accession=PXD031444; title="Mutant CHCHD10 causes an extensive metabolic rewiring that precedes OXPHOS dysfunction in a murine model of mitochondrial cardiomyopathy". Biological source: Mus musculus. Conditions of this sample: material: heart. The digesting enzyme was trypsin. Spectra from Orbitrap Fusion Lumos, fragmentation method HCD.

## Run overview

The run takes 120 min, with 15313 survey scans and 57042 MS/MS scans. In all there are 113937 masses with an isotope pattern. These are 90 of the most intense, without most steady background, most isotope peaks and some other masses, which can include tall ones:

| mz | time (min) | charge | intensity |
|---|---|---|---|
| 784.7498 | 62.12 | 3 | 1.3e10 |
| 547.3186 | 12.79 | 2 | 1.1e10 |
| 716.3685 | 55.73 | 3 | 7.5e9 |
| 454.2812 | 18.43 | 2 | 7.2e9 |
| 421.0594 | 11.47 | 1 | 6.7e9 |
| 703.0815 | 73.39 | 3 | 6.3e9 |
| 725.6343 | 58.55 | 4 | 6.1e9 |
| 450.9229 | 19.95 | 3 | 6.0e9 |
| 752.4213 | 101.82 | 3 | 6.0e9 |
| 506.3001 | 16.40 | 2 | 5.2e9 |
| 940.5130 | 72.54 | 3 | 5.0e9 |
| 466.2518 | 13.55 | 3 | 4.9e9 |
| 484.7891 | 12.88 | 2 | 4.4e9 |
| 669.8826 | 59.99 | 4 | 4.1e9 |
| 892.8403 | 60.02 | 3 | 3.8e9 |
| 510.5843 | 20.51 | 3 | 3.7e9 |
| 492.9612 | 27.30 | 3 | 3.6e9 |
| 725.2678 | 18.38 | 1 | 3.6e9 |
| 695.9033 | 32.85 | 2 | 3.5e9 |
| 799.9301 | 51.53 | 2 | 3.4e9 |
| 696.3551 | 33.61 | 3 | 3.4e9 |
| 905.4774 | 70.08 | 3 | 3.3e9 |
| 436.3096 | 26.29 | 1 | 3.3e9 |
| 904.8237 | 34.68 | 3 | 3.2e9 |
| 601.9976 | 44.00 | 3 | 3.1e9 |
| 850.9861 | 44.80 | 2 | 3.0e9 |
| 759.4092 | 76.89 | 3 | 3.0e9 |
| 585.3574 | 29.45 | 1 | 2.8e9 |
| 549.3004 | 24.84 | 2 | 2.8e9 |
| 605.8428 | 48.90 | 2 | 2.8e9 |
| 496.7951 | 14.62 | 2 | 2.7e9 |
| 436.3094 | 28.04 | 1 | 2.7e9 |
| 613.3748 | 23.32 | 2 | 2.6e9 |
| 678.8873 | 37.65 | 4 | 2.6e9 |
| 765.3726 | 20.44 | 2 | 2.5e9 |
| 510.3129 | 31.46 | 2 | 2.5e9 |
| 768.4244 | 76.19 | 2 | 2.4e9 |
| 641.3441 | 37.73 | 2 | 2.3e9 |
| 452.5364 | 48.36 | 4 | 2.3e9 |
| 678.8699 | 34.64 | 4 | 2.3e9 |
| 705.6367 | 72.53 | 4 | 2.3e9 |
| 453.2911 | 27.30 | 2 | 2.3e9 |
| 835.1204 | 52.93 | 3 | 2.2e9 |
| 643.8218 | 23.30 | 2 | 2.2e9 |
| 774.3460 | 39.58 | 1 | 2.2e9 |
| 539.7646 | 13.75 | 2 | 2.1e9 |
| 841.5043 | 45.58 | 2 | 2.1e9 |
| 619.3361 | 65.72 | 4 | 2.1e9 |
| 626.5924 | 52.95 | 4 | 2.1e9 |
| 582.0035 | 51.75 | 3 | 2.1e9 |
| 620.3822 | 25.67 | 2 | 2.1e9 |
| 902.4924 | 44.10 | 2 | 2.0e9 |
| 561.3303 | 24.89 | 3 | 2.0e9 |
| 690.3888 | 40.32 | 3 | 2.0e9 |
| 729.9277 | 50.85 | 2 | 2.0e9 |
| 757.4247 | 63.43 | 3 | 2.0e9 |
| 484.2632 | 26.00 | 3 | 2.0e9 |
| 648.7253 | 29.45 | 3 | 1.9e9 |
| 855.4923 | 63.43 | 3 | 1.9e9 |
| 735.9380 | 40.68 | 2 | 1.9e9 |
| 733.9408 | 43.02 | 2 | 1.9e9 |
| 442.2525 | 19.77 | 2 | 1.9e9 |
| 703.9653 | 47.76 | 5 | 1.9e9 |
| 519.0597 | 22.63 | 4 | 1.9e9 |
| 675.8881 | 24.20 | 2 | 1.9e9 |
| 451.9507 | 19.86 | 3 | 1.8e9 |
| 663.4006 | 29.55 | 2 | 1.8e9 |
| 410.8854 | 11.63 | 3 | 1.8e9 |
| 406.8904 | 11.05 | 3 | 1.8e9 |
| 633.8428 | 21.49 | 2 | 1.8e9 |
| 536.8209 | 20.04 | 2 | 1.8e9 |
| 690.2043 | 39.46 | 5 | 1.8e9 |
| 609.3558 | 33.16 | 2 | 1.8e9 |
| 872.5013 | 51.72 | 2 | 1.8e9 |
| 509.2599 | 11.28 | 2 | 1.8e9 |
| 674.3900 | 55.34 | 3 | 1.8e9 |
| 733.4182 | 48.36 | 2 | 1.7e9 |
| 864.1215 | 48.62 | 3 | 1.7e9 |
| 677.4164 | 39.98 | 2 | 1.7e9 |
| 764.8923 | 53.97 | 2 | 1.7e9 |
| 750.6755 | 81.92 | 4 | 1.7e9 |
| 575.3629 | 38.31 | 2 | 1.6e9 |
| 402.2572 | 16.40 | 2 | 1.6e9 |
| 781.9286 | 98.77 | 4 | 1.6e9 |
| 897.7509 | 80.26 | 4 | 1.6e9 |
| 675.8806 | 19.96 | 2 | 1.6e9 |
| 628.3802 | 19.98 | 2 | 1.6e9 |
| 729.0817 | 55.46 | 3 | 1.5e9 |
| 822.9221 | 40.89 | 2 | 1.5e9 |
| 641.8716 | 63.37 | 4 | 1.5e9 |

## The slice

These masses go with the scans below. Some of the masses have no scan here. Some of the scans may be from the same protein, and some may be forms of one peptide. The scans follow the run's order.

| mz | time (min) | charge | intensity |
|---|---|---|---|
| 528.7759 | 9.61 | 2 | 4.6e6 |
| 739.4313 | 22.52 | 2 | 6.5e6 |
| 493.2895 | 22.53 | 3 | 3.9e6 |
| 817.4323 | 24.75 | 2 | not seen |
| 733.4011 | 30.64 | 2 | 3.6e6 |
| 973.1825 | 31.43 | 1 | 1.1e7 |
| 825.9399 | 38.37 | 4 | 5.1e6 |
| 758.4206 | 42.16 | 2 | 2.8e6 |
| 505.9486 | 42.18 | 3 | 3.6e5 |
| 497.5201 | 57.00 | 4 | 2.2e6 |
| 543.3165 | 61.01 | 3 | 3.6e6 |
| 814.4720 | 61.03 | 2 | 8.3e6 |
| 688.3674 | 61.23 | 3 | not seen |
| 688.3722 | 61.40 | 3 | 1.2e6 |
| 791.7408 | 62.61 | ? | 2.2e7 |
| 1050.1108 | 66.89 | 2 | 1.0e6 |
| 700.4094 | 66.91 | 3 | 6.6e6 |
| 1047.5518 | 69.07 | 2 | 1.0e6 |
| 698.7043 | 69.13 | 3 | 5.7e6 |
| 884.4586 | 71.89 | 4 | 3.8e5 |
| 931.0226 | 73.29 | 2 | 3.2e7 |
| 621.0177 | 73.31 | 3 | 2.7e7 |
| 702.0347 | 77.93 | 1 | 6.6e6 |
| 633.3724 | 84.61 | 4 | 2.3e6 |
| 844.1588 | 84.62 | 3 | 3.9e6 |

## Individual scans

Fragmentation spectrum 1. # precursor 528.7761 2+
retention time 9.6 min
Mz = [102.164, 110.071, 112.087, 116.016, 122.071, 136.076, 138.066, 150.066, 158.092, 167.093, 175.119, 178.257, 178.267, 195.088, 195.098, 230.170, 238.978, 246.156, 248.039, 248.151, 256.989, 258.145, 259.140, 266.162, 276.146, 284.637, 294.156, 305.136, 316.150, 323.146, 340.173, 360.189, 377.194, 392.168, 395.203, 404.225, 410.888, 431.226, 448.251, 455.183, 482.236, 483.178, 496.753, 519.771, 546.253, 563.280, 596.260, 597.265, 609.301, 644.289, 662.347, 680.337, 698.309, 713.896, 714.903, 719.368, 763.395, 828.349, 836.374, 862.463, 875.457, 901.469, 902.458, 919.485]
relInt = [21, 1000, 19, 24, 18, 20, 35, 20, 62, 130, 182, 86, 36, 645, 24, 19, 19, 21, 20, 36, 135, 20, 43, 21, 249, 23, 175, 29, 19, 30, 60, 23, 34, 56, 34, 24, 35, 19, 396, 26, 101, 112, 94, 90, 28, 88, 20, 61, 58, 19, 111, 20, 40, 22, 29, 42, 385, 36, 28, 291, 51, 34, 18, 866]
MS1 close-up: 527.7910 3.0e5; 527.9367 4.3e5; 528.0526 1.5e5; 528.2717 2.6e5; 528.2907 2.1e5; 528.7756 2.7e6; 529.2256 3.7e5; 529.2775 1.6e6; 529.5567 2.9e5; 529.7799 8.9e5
Candidates: {"HGVTVDATTR": 0.99}
From: Ankyrin-1 (Ank1, Q02357)
Peaks accounted for: y1 = 175.119, y4 = 448.251, y5 = 563.280, y6 = 662.347, y7 = 763.395, y8 = 862.463, y9 = 919.485, b2 = 195.088, b3 = 294.156, b4 = 395.203, b6 = 609.301, b7 = 680.337, y1-NH3 = 158.092, y2-NH3 = 259.140, y3-NH3 = 360.189, y4-NH3 = 431.226, y5-NH3 = 546.253, y9-H2O = 901.469, y9-NH3 = 902.458, b3-H2O = 276.146, b4-H2O = 377.194, a2 = 167.093, a3 = 266.162, precursor-H2O(2+) = 519.771, internal GVT = 258.145, internal TVD = 316.150, imm H = 110.071, imm R-NH3 = 112.087

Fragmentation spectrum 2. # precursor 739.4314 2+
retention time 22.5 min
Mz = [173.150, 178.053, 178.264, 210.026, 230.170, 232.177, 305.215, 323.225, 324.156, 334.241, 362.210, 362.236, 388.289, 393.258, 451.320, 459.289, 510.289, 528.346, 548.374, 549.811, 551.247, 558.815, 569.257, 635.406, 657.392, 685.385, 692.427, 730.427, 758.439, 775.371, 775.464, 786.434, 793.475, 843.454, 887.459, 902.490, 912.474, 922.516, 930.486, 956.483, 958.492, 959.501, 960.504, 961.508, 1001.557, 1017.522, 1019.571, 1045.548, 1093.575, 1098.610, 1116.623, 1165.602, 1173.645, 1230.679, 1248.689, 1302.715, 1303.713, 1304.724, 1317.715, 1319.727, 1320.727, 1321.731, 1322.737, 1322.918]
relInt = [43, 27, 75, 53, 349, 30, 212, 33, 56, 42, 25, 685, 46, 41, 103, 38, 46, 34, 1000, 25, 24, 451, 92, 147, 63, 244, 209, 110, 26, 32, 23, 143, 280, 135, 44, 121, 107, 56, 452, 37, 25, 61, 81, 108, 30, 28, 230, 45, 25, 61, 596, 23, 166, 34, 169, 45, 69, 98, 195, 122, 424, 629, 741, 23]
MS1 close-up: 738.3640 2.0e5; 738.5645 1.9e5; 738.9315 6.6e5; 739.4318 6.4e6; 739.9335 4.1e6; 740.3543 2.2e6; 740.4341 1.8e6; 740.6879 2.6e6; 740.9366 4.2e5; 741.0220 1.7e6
Candidates: {"(tmtpro)-GPPETGSPK(tmtpro)": 0.99}
From: Ankyrin-1 (Ank1, Q02357)
Peaks accounted for: y1 = 451.320, y2 = 548.374, y3 = 635.406, y4 = 692.427, y5 = 793.475, y6 = 922.516, y7 = 1019.571, y7(2+) = 510.289, y8 = 1116.623, y8(2+) = 558.815, b1 = 362.236, b2 = 459.289, b4 = 685.385, b5 = 786.434, b6 = 843.454, b7 = 930.486, y5-H2O = 775.464, y7-H2O = 1001.557, y8-H2O = 1098.610, y8-H2O(2+) = 549.811, b7-H2O = 912.474, a1 = 334.241, a3 = 528.346, a4 = 657.392, a5 = 758.439, a7 = 902.490, precursor-H2O(2+) = 730.427, internal PPE = 324.156, internal PPETGS = 569.257, tag ion = 305.215

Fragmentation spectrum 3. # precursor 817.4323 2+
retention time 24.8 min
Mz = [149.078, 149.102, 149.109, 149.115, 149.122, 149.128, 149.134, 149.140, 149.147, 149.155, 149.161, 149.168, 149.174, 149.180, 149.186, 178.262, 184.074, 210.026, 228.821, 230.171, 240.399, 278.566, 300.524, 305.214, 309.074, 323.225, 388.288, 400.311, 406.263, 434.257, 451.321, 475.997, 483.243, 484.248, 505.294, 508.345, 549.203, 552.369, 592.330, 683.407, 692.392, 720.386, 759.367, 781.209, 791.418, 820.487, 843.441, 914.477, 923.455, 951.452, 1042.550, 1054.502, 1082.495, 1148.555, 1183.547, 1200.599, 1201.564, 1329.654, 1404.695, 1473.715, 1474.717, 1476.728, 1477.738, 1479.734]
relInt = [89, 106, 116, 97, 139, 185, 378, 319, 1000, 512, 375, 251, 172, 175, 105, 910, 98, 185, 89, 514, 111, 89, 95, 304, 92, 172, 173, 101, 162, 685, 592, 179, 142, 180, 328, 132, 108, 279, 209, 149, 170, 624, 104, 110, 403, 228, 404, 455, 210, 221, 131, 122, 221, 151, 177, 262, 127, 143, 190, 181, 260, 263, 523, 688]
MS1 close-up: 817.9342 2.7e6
Candidates: {"(tmtpro)-EASQAC(cam)MTK(tmtpro)": 0.99}
From: Ankyrin-1 (Ank1, Q02357)
Peaks accounted for: y1 = 451.321, y2 = 552.369, y3 = 683.407, y4 = 843.441, y5 = 914.477, y8 = 1200.599, b1 = 434.257, b2 = 505.294, b3 = 592.330, b4 = 720.386, b5 = 791.418, b6 = 951.452, b7 = 1082.495, b8 = 1183.547, a1 = 406.263, a4 = 692.392, a6 = 923.455, a7 = 1054.502, tag ion = 305.214

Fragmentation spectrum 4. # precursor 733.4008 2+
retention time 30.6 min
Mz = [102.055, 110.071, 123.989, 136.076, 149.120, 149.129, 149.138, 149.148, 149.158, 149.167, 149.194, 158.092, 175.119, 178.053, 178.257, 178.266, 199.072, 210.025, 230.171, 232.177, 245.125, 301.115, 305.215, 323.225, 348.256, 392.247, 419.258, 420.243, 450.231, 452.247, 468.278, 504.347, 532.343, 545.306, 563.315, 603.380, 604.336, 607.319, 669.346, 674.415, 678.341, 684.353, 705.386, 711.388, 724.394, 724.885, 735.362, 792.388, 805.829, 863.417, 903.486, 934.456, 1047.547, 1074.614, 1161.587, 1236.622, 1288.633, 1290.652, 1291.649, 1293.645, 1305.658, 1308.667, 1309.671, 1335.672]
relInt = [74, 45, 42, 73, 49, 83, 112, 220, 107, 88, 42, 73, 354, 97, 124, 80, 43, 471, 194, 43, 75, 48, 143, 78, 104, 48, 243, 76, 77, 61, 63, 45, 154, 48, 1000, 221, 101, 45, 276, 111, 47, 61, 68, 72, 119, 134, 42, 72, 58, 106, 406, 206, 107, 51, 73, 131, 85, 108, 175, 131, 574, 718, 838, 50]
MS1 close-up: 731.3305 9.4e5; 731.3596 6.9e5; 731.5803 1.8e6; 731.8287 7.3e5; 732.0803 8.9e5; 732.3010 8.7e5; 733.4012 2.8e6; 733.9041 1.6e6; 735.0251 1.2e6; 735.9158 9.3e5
Candidates: {"(tmtpro)-NLAANDLSTSR": 0.99}
From: 5-cytosine rRNA methyltransferase NSUN4 (Nsun4, Q9CZ57)
Peaks accounted for: y1 = 175.119, y4 = 450.231, y5 = 563.315, y6 = 678.341, y7 = 792.388, y8 = 863.417, y9 = 934.456, y10 = 1047.547, b1 = 419.258, b2 = 532.343, b3 = 603.380, b4 = 674.415, b6 = 903.486, y1-NH3 = 158.092, y2-NH3 = 245.125, y5-H2O = 545.306, a2 = 504.347, precursor-H2O(2+) = 724.394, precursor-NH3(2+) = 724.885, internal AND = 301.115, tag ion = 305.215

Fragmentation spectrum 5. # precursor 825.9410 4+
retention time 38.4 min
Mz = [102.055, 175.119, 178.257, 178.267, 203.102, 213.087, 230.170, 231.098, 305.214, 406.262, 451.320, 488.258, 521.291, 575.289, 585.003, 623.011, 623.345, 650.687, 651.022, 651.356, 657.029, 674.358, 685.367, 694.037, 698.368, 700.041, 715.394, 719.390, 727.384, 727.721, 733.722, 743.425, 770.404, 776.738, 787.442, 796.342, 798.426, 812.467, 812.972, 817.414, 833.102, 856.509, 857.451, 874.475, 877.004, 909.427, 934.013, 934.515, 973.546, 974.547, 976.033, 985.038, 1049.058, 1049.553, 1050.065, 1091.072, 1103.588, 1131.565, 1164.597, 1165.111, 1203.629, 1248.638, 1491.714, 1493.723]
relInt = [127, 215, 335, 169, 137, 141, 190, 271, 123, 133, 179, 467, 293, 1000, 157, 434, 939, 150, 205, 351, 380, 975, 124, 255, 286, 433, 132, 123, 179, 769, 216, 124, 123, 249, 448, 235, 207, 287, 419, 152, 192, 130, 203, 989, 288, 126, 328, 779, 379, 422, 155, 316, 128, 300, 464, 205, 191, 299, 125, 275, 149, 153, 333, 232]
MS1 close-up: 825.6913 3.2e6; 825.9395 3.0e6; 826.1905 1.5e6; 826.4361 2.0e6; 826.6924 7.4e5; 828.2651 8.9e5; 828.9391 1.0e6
Candidates: {"(tmtpro)-K(tmtpro)RQEVSGTEQDTETEVSLVSGQQR as its M+1 isotope": 0.60, "(tmtpro)-K(tmtpro)RQEVSGTEQ(deam)DTETEVSLVSGQQR": 0.20, "(tmtpro)-K(tmtpro)RQ(deam)EVSGTEQDTETEVSLVSGQQR": 0.10}
The extra dalton could be deamidation or an isotope peak.
From: Ankyrin-1 (Ank1, Q02357)
Fragments explained for the first candidate: y1 = 175.119, y4 = 488.258, y5 = 575.289, y6 = 674.358, y7 = 787.442, y8 = 874.475, y9 = 973.546, y11 = 1203.629, b9(2+) = 812.467, b11(2+) = 934.013, b11(3+) = 623.011, b13(2+) = 1049.058, y8-NH3 = 857.451, b14-NH3(2+) = 1091.072, b17-NH3(2+) = 1248.638, imm E = 102.055, tag ion = 305.214, b11(3+) M+1 = 623.345, b9(2+) M+1 = 812.972, b11(2+) M+1 = 934.515, y9 M+1 = 974.547, b13(2+) M+1 = 1049.553

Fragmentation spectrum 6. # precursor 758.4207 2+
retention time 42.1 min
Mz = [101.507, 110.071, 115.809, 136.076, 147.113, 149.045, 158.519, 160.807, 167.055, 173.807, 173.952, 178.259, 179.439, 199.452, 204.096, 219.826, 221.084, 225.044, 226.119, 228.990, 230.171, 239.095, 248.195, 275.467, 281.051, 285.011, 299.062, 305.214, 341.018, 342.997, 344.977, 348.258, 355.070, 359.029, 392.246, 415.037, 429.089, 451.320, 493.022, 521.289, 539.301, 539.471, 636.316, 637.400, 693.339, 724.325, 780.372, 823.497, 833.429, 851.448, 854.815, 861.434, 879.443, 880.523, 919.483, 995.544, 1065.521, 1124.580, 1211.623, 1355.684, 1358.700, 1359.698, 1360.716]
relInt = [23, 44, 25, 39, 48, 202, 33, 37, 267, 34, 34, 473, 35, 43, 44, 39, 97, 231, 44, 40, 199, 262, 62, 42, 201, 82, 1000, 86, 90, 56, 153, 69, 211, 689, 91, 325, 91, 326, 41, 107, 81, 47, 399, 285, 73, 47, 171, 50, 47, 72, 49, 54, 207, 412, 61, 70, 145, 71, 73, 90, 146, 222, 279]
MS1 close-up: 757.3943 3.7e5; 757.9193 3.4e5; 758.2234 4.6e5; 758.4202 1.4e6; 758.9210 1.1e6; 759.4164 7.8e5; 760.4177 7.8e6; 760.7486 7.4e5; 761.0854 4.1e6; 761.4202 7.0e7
Candidates: {"(tmtpro)-SEN(deam)GSVWK(tmtpro)": 0.99}
From: Ankyrin-1 (Ank1, Q02357)
Peaks accounted for: y1 = 451.320, y2 = 637.400, y4 = 823.497, y5 = 880.523, y6 = 995.544, b1 = 392.246, b2 = 521.289, b3 = 636.316, b4 = 693.339, b5 = 780.372, b6 = 879.443, b7 = 1065.521, b6-H2O = 861.434, a6 = 851.448, tag ion = 305.214

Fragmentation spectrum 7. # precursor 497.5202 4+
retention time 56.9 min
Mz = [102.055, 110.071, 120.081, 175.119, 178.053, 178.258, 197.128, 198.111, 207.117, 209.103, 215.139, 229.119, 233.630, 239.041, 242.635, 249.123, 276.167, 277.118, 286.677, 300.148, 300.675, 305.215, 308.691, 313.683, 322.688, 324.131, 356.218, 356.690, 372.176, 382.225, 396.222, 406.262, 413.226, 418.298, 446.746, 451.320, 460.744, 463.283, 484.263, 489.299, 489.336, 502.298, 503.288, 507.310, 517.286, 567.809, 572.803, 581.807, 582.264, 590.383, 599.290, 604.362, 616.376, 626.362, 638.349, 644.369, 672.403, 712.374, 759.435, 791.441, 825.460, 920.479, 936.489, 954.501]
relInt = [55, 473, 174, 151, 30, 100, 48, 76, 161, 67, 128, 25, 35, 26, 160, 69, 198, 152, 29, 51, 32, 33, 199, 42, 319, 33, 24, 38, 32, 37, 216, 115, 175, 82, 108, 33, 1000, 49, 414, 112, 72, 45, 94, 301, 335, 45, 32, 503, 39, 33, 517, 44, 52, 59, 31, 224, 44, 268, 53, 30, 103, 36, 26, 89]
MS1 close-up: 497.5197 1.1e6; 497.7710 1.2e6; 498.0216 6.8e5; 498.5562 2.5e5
Candidates: {"(tmtpro)-TTHFEIEILDAHTR": 0.99}
From: Trans-2,3-enoyl-CoA reductase-like (Tecrl, Q8BFZ1)
Peaks accounted for: y1 = 175.119, y2 = 276.167, y3 = 413.226, y3(2+) = 207.117, y4 = 484.263, y4(2+) = 242.635, y5 = 599.290, y5(2+) = 300.148, y6 = 712.374, y6(2+) = 356.690, y7 = 825.460, y8 = 954.501, b1 = 406.262, b2 = 507.310, b3 = 644.369, b3(2+) = 322.688, b4 = 791.441, b4(2+) = 396.222, b5 = 920.479, b5(2+) = 460.744, b6(2+) = 517.286, b7(2+) = 581.807, b8(2+) = 638.349, y3-H2O(2+) = 198.111, y4-H2O(2+) = 233.630, y5-NH3 = 582.264, y8-H2O = 936.489, b2-H2O = 489.299, b3-H2O = 626.362, b3-H2O(2+) = 313.683, b7-H2O(2+) = 572.803, a3 = 616.376, internal AH = 209.103, internal LD = 229.119, internal FE-CO = 249.123, internal FE = 277.118, internal DAH = 324.131, internal IEI = 356.218, internal EIE = 372.176, imm E = 102.055, imm H = 110.071, imm F = 120.081, tag ion = 305.215

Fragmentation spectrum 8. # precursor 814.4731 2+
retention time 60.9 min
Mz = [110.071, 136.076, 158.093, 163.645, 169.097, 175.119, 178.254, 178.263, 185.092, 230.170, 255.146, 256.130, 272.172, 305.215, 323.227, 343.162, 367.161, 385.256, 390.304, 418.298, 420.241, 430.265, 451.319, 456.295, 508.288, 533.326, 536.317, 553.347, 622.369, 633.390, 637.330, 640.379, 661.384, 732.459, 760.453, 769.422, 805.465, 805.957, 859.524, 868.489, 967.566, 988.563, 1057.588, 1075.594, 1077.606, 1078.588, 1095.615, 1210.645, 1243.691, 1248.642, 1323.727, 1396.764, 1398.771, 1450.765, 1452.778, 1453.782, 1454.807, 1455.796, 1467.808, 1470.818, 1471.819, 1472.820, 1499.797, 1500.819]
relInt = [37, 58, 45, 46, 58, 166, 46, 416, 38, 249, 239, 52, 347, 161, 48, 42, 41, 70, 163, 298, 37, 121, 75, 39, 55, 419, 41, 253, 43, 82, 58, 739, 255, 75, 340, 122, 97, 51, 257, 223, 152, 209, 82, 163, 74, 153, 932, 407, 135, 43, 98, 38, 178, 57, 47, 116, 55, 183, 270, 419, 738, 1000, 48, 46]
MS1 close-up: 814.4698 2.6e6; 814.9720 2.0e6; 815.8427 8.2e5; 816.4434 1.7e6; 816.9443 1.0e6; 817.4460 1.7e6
Candidates: {"(tmtpro)-LDQVVESPAIPR": 0.99}
From: Ankyrin-1 (Ank1, Q02357)
Peaks accounted for: y1 = 175.119, y2 = 272.172, y3 = 385.256, y4 = 456.295, y5 = 553.347, y6 = 640.379, y7 = 769.422, y8 = 868.489, y9 = 967.566, y10 = 1095.615, y11 = 1210.645, b1 = 418.298, b2 = 533.326, b3 = 661.384, b4 = 760.453, b5 = 859.524, b6 = 988.563, b7 = 1075.594, b9 = 1243.691, y1-NH3 = 158.093, y2-NH3 = 255.146, y5-NH3 = 536.317, y6-H2O = 622.369, y10-H2O = 1077.606, y10-NH3 = 1078.588, b7-H2O = 1057.588, a1 = 390.304, a3 = 633.390, a4 = 732.459, precursor-H2O(2+) = 805.465, precursor-NH3(2+) = 805.957, internal PA = 169.097, internal SP = 185.092, internal SPA = 256.130, internal DQV = 343.162, tag ion = 305.215

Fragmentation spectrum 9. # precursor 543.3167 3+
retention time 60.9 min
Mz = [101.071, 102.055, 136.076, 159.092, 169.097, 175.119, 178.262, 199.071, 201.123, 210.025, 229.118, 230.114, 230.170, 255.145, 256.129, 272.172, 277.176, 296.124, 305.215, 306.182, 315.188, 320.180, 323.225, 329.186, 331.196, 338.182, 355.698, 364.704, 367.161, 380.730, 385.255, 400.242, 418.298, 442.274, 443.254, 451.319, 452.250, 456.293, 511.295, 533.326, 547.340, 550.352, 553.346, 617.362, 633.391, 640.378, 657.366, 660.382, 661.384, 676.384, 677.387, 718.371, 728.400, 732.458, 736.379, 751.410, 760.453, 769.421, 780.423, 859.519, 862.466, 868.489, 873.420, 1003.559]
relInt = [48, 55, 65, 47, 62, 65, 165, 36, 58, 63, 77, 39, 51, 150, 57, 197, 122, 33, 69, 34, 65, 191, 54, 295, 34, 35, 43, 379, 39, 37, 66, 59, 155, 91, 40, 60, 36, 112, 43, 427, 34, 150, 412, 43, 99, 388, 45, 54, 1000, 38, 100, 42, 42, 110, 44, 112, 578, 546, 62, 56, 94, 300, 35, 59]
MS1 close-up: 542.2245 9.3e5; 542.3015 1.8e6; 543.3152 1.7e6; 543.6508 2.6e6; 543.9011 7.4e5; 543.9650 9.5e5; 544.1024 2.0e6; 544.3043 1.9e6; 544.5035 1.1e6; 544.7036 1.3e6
The same neutral mass as scan 8, in a different charge state and at about the same time. Recurring here: that scan's y1, y2, y3, y4, y5, y6, y7 and y8.
Candidates: {"(tmtpro)-LDQVVESPAIPR": 0.99}
From: Ankyrin-1 (Ank1, Q02357)
Peaks accounted for: y1 = 175.119, y2 = 272.172, y3 = 385.255, y4 = 456.293, y5 = 553.346, y5(2+) = 277.176, y6 = 640.378, y7 = 769.421, y8 = 868.489, b1 = 418.298, b2 = 533.326, b3 = 661.384, b4 = 760.453, b5 = 859.519, y2-NH3 = 255.145, y7-H2O = 751.410, a3 = 633.391, a4 = 732.458, internal PA = 169.097, internal VE-CO = 201.123, internal VE = 229.118, internal SPA = 256.129, imm Q = 101.071, imm E = 102.055, tag ion = 305.215

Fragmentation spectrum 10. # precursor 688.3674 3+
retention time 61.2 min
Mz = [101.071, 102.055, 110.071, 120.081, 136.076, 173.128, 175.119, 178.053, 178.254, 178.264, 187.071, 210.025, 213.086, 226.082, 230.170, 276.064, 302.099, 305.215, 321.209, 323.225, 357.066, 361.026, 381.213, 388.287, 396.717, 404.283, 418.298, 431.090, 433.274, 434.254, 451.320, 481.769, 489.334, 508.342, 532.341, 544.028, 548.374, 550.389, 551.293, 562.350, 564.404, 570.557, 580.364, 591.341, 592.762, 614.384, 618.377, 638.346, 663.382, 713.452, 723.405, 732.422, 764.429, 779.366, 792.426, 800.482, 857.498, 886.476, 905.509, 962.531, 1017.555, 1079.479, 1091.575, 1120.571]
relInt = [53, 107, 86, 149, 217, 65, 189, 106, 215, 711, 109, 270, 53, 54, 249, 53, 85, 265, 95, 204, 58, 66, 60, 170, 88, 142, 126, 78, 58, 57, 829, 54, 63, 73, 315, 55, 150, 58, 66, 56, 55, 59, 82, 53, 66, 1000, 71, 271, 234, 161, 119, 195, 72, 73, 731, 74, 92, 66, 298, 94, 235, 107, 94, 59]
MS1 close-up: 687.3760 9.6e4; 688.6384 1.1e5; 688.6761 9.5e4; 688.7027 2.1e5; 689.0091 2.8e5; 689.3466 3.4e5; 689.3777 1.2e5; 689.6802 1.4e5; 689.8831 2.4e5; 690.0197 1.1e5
Candidates: {"(tmtpro)-VQMELGEDGSVYK(tmtpro)": 0.90}
From: Ral guanine nucleotide dissociation stimulator-like 2 (Rgl2, Q61193)
Peaks accounted for: y1 = 451.320, y2 = 614.384, y3 = 713.452, y4 = 800.482, y5 = 857.498, y7(2+) = 551.293, b1 = 404.283, b2 = 532.341, b3 = 663.382, b4 = 792.426, b5 = 905.509, b6 = 962.531, b7 = 1091.575, a4 = 764.429, internal GE = 187.071, internal GED = 302.099, imm Q = 101.071, imm E = 102.055, imm Y = 136.076, tag ion = 305.215

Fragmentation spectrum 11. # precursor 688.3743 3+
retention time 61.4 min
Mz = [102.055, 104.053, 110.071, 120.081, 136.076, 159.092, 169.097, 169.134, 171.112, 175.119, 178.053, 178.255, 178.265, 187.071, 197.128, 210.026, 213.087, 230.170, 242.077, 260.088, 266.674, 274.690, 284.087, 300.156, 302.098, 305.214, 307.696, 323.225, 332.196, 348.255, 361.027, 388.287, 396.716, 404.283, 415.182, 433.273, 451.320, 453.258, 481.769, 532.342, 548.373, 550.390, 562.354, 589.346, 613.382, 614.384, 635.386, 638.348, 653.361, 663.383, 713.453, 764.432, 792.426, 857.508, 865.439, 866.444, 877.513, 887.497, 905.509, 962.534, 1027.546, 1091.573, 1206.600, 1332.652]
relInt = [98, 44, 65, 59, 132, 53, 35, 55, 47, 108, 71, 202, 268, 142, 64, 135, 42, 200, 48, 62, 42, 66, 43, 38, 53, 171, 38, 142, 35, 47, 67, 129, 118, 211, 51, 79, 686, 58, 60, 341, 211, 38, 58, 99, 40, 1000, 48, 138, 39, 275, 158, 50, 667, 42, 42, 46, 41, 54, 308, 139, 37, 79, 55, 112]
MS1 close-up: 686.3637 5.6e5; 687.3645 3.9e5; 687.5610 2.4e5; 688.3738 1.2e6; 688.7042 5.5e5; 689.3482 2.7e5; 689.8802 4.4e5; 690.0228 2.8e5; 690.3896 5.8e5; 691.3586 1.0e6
The same precursor as scan 10 and at about the same time. Recurring here: that scan's b4, b5, b6, b7, y1, y2, y3 and y5.
Candidates: {"(tmtpro)-VQMELGEDGSVYK(tmtpro)": 0.99}
From: Ral guanine nucleotide dissociation stimulator-like 2 (Rgl2, Q61193)
Peaks accounted for: y1 = 451.320, y2 = 614.384, y2(2+) = 307.696, y3 = 713.453, y5 = 857.508, b1 = 404.283, b2 = 532.342, b3 = 663.383, b4 = 792.426, b5 = 905.509, b6 = 962.534, b7 = 1091.573, b8 = 1206.600, b5-H2O = 887.497, b10-H2O = 1332.652, a3 = 635.386, a4 = 764.432, a5 = 877.513, internal LG = 171.112, internal GE = 187.071, internal DGS-H2O = 242.077, internal DGS = 260.088, internal GED-H2O = 284.087, internal ELG = 300.156, internal GED = 302.098, internal LGED = 415.182, imm E = 102.055, imm M = 104.053, imm Y = 136.076, tag ion = 305.214

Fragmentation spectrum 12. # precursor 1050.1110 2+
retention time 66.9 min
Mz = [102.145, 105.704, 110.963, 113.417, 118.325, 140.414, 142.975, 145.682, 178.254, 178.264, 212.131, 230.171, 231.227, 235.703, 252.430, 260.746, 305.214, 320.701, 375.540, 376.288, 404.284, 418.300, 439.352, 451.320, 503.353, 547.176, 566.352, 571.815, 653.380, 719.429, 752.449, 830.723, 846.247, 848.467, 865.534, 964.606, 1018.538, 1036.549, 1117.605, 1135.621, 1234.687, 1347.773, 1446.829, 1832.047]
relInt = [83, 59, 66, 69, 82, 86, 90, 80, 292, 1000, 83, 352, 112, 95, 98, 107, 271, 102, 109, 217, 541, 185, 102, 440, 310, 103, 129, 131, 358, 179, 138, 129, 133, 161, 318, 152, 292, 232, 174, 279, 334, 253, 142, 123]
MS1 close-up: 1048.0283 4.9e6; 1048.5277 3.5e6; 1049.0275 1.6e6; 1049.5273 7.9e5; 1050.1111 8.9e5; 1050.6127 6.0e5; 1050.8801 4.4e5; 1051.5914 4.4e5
Candidates: {"(tmtpro)-VVTDETSVVLVSDK(tmtpro)": 0.99}
From: Ankyrin-1 (Ank1, Q02357)
Peaks accounted for: y1 = 451.320, y2 = 566.352, y3 = 653.380, y4 = 752.449, y5 = 865.534, y6 = 964.606, b1 = 404.284, b2 = 503.353, b4 = 719.429, b5 = 848.467, b7 = 1036.549, b8 = 1135.621, b9 = 1234.687, b10 = 1347.773, b11 = 1446.829, b7-H2O = 1018.538, b8-H2O = 1117.605, a1 = 376.288, tag ion = 305.214

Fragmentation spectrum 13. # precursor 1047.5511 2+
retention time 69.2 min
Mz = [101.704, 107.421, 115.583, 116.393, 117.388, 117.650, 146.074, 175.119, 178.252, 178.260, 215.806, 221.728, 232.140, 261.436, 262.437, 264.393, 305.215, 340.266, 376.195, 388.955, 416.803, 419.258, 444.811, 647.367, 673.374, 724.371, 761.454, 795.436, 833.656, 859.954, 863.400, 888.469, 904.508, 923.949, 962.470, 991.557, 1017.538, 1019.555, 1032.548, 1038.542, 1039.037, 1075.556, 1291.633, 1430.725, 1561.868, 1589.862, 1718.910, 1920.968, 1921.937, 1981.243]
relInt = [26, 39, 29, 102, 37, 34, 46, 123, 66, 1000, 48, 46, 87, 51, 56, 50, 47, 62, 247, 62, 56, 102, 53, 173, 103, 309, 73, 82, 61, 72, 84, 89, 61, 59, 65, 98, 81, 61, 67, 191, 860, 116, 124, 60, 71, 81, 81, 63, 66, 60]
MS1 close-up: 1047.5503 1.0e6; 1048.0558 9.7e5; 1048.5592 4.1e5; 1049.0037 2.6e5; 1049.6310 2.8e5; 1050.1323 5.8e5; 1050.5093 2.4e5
Candidates: {"(tmtpro)-NIDRSEIVNMLEGSGR": 0.99}
From: Ankyrin-1 (Ank1, Q02357)
Peaks accounted for: y1 = 175.119, y2 = 232.140, y4 = 376.195, y8 = 863.400, y9 = 962.470, y10 = 1075.556, y12 = 1291.633, y13(2+) = 724.371, b1 = 419.258, b3 = 647.367, b6 = 1019.555, b9(2+) = 673.374, b11 = 1589.862, b11(2+) = 795.436, b12 = 1718.910, b12(2+) = 859.954, b13(2+) = 888.469, a11 = 1561.868, precursor-H2O(2+) = 1038.542, precursor-NH3(2+) = 1039.037, tag ion = 305.215

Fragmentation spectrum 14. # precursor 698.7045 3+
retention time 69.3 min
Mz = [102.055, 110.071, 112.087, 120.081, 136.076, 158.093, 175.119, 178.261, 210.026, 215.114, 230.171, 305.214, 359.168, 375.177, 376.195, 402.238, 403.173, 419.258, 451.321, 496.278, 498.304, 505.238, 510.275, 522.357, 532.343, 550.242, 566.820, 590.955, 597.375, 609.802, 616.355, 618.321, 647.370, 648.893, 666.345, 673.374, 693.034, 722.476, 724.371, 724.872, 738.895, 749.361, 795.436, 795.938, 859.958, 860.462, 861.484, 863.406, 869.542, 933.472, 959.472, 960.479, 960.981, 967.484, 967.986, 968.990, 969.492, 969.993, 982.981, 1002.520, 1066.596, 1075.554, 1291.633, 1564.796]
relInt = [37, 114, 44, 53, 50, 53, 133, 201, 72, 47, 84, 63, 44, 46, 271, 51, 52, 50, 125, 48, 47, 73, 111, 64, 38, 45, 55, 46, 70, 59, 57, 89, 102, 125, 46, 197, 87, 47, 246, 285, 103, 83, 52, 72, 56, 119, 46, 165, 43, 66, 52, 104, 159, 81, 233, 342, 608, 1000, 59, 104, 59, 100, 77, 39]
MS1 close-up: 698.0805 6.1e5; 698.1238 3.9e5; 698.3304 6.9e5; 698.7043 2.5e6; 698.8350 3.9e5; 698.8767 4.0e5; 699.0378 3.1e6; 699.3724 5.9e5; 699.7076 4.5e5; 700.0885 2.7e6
The same neutral mass as scan 13, in a different charge state and at about the same time. The peaks in common include scan 13's b11(2+), b12(2+), y1, y4, y8, y10, y12 and y13(2+).
Candidates: {"(tmtpro)-NIDRSEIVNMLEGSGR": 0.99}
From: Ankyrin-1 (Ank1, Q02357)
Peaks accounted for: y1 = 175.119, y4 = 376.195, y5 = 505.238, y6 = 618.321, y7 = 749.361, y8 = 863.406, y10 = 1075.554, y12 = 1291.633, y13(2+) = 724.371, b1 = 419.258, b2 = 532.343, b3 = 647.370, b4(2+) = 402.238, b6(2+) = 510.275, b7(2+) = 566.820, b8(2+) = 616.355, b9(2+) = 673.374, b10(2+) = 738.895, b11(2+) = 795.436, b12(2+) = 859.958, y1-NH3 = 158.093, y2-NH3 = 215.114, y4-NH3 = 359.168, b6-NH3 = 1002.520, precursor-NH3(3+) = 693.034, imm E = 102.055, imm R-NH3 = 112.087, tag ion = 305.214, y13(2+) M+1 = 724.872, b11(2+) M+1 = 795.938

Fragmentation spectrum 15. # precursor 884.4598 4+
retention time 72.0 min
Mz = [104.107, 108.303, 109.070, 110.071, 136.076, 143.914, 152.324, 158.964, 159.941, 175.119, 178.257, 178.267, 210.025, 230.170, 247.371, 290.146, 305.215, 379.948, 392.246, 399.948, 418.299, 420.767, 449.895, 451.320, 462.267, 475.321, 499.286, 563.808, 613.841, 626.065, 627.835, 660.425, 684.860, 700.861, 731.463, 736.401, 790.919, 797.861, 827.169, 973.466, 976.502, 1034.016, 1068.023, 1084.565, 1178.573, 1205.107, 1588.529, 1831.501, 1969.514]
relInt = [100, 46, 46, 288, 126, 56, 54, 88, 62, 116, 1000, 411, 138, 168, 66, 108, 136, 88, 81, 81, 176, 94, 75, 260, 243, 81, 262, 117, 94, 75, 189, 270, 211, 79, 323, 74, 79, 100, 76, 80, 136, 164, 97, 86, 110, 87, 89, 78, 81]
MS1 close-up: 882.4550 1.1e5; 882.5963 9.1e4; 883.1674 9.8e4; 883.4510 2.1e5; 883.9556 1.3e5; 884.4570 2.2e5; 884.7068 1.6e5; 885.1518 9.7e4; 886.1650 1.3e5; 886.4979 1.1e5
Candidates: {"(tmtpro)-LLEAHEEQNVDSYTEAVK(tmtpro)EYDSISR as its M+1 isotope": 0.98}
From: Alpha-soluble NSF attachment protein (Napa, Q9DB05)
Peaks accounted for: y1 = 175.119, y4 = 462.267, y10(2+) = 736.401, y14(2+) = 976.502, y15(2+) = 1034.016, b1 = 418.299, b3 = 660.425, b4 = 731.463, b6(2+) = 499.286, b7(2+) = 563.808, b8(2+) = 627.835, b9(2+) = 684.860, imm H = 110.071, imm Y = 136.076, tag ion = 305.215

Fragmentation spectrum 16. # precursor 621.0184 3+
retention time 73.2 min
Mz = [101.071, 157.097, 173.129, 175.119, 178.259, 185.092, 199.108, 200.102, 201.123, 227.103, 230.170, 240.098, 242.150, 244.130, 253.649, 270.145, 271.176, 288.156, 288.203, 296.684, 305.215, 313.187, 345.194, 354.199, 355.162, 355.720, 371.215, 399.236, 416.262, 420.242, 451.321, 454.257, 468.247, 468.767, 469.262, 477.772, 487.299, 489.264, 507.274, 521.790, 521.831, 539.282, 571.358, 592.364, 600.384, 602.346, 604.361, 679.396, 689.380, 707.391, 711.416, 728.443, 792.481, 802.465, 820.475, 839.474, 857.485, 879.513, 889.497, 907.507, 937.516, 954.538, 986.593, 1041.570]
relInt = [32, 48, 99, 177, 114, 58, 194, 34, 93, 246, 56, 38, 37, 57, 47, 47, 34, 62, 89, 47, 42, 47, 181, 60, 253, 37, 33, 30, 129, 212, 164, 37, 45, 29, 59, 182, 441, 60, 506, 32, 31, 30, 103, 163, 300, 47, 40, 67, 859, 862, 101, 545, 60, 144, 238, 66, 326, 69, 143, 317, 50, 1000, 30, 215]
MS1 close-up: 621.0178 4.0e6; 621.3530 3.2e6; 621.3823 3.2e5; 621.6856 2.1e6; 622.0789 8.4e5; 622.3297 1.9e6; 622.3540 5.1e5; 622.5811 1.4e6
Candidates: {"(tmtpro)-DSISLSPEQLAQLR": 0.99}
From: Carbonic anhydrase 1 (Ca1, P13634)
Peaks accounted for: y1 = 175.119, y2 = 288.203, y3 = 416.262, y4 = 487.299, y5 = 600.384, y6 = 728.443, y7 = 857.485, y8 = 954.538, y8(2+) = 477.772, y9 = 1041.570, b1 = 420.242, b2 = 507.274, b4 = 707.391, b5 = 820.475, b6 = 907.507, y2-NH3 = 271.176, y3-NH3 = 399.236, y6-NH3 = 711.416, y7-H2O = 839.474, y8-NH3 = 937.516, y8-H2O(2+) = 468.767, y8-NH3(2+) = 469.262, b2-H2O = 489.264, b3-H2O = 602.346, b4-H2O = 689.380, b5-H2O = 802.465, b6-H2O = 889.497, a3 = 592.364, a4 = 679.396, a5 = 792.481, a6 = 879.513, internal SP-CO = 157.097, internal SI-CO = 173.129, internal SP = 185.092, internal PE-CO = 199.108, internal AQ = 200.102, internal SI = 201.123, internal PE = 227.103, internal QL = 242.150, internal SIS-H2O = 270.145, internal SIS = 288.156, internal QLA = 313.187, internal PEQ = 355.162, internal PEQL = 468.247, internal PEQLA = 539.282, imm Q = 101.071, tag ion = 305.215

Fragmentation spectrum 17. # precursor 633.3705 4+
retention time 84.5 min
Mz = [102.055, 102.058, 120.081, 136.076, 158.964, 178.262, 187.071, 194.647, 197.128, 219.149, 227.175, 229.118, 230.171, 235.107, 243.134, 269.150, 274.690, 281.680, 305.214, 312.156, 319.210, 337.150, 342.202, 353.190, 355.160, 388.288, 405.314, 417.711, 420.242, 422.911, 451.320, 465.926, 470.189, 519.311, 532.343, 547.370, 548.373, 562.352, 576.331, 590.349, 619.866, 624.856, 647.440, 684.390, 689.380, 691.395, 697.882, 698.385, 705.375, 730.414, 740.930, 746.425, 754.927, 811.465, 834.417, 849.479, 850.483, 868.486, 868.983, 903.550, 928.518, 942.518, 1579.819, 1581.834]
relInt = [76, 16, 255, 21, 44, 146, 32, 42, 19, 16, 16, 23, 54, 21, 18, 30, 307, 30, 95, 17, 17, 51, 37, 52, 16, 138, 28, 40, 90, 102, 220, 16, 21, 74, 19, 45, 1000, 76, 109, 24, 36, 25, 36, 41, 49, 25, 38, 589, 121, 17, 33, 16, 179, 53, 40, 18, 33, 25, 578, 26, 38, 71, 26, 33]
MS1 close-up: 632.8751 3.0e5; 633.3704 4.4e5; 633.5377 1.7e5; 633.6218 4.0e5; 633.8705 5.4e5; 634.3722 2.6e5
Candidates: {"(tmtpro)-DVGEEK(tmtpro)ELLDFVPK(tmtpro)": 0.99}
From: Ankyrin-1 (Ank1, Q02357)
Peaks accounted for: y1 = 451.320, y2 = 548.373, y2(2+) = 274.690, y3 = 647.440, b1 = 420.242, b2 = 519.311, b3 = 576.331, b4 = 705.375, b5 = 834.417, b7(2+) = 698.385, b8(2+) = 754.927, b9(2+) = 811.465, b10(2+) = 868.983, b11(2+) = 942.518, b6-H2O(2+) = 624.856, b7-H2O(2+) = 689.380, internal GE = 187.071, internal VP = 197.128, internal LL = 227.175, internal LD = 229.118, internal EL = 243.134, internal LLD = 342.202, internal EK(tmtpro) = 562.352, internal EEK(tmtpro) = 691.395, imm E = 102.055, imm F = 120.081, tag ion = 305.214

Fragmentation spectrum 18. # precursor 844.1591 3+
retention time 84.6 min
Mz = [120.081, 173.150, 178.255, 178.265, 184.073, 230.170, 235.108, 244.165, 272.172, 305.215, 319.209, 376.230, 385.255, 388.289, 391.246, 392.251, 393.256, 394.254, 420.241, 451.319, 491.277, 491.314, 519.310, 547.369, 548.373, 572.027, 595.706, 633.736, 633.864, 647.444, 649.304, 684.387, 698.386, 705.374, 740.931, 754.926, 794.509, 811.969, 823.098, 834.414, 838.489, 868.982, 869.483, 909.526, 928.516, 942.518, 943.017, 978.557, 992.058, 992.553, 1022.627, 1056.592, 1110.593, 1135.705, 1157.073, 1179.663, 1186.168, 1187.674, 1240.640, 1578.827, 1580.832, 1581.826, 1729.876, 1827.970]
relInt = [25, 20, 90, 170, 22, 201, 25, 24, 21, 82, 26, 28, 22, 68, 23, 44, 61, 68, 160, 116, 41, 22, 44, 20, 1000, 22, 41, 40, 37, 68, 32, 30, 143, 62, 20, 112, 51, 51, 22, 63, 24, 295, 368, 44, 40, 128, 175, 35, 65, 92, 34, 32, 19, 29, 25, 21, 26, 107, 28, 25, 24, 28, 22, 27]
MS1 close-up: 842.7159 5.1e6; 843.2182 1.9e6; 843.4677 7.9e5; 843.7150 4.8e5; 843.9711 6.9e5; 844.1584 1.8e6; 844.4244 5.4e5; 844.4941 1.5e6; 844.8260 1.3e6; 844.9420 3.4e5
The same neutral mass as scan 17, in a different charge state and at about the same time. Shared peaks include scan 17's b5, b7(2+), b8(2+), b10(2+), b11(2+), y1, y2 and y3.
Candidates: {"(tmtpro)-DVGEEK(tmtpro)ELLDFVPK(tmtpro)": 0.99}
From: Ankyrin-1 (Ank1, Q02357)
Peaks accounted for: y1 = 451.319, y2 = 548.373, y3 = 647.444, y4 = 794.509, y6 = 1022.627, y7 = 1135.705, b1 = 420.241, b2 = 519.310, b4 = 705.374, b5 = 834.414, b6(2+) = 633.864, b7(2+) = 698.386, b8(2+) = 754.926, b10(2+) = 868.982, b11(2+) = 942.518, b12(2+) = 992.058, a1 = 392.251, a2 = 491.314, precursor-NH3(3+) = 838.489, imm F = 120.081, tag ion = 305.215, b10(2+) M+1 = 869.483, b11(2+) M+1 = 943.017, b12(2+) M+1 = 992.553

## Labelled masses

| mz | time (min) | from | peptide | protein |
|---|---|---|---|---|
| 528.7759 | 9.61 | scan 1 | HGVTVDATTR | Ank1 |
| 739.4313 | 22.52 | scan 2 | (tmtpro)-GPPETGSPK(tmtpro) | Ank1 |
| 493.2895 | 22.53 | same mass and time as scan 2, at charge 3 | (tmtpro)-GPPETGSPK(tmtpro) | Ank1 |
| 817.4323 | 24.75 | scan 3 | (tmtpro)-EASQAC(cam)MTK(tmtpro) | Ank1 |
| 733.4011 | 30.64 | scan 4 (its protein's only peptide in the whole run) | (tmtpro)-NLAANDLSTSR | Nsun4 (rests on one peptide) |
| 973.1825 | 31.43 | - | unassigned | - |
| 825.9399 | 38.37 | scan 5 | (tmtpro)-K(tmtpro)RQEVSGTEQDTETEVSLVSGQQR as its M+1 isotope (uncertain) | Ank1 |
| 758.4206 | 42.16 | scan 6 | (tmtpro)-SEN(deam)GSVWK(tmtpro) | Ank1 |
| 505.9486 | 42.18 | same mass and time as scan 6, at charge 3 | (tmtpro)-SEN(deam)GSVWK(tmtpro) | Ank1 |
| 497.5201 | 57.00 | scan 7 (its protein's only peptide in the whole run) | (tmtpro)-TTHFEIEILDAHTR | Tecrl (rests on one peptide) |
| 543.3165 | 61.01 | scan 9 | (tmtpro)-LDQVVESPAIPR | Ank1 |
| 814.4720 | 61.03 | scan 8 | (tmtpro)-LDQVVESPAIPR | Ank1 |
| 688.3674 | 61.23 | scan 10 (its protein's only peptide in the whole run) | (tmtpro)-VQMELGEDGSVYK(tmtpro) | Rgl2 (rests on one peptide) |
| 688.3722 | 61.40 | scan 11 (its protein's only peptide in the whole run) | (tmtpro)-VQMELGEDGSVYK(tmtpro) | Rgl2 (rests on one peptide) |
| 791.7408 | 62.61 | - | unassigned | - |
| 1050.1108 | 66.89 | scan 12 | (tmtpro)-VVTDETSVVLVSDK(tmtpro) | Ank1 |
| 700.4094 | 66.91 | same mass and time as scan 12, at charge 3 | (tmtpro)-VVTDETSVVLVSDK(tmtpro) | Ank1 |
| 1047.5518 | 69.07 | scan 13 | (tmtpro)-NIDRSEIVNMLEGSGR | Ank1 |
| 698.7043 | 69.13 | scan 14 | (tmtpro)-NIDRSEIVNMLEGSGR | Ank1 |
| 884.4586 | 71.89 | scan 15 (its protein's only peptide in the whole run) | (tmtpro)-LLEAHEEQNVDSYTEAVK(tmtpro)EYDSISR as its M+1 isotope | Napa (rests on one peptide) |
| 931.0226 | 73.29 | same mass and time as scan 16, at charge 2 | (tmtpro)-DSISLSPEQLAQLR | Ca1 |
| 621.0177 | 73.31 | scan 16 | (tmtpro)-DSISLSPEQLAQLR | Ca1 |
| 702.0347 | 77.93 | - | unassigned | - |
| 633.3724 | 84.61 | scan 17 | (tmtpro)-DVGEEK(tmtpro)ELLDFVPK(tmtpro) | Ank1 |
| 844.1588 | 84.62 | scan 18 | (tmtpro)-DVGEEK(tmtpro)ELLDFVPK(tmtpro) | Ank1 |

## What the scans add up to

- Scans 1, 2, 3, 5, 6, 8, 9, 12, 13, 14, 17 and 18: 9 peptides of Ankyrin-1 (Ank1, Q02357). These scans cover residues 522-530, 686-695, 784-797, 832-857, 1007-1014, 1469-1484, 1644-1667 and 1753-1761 of its 1862 residues.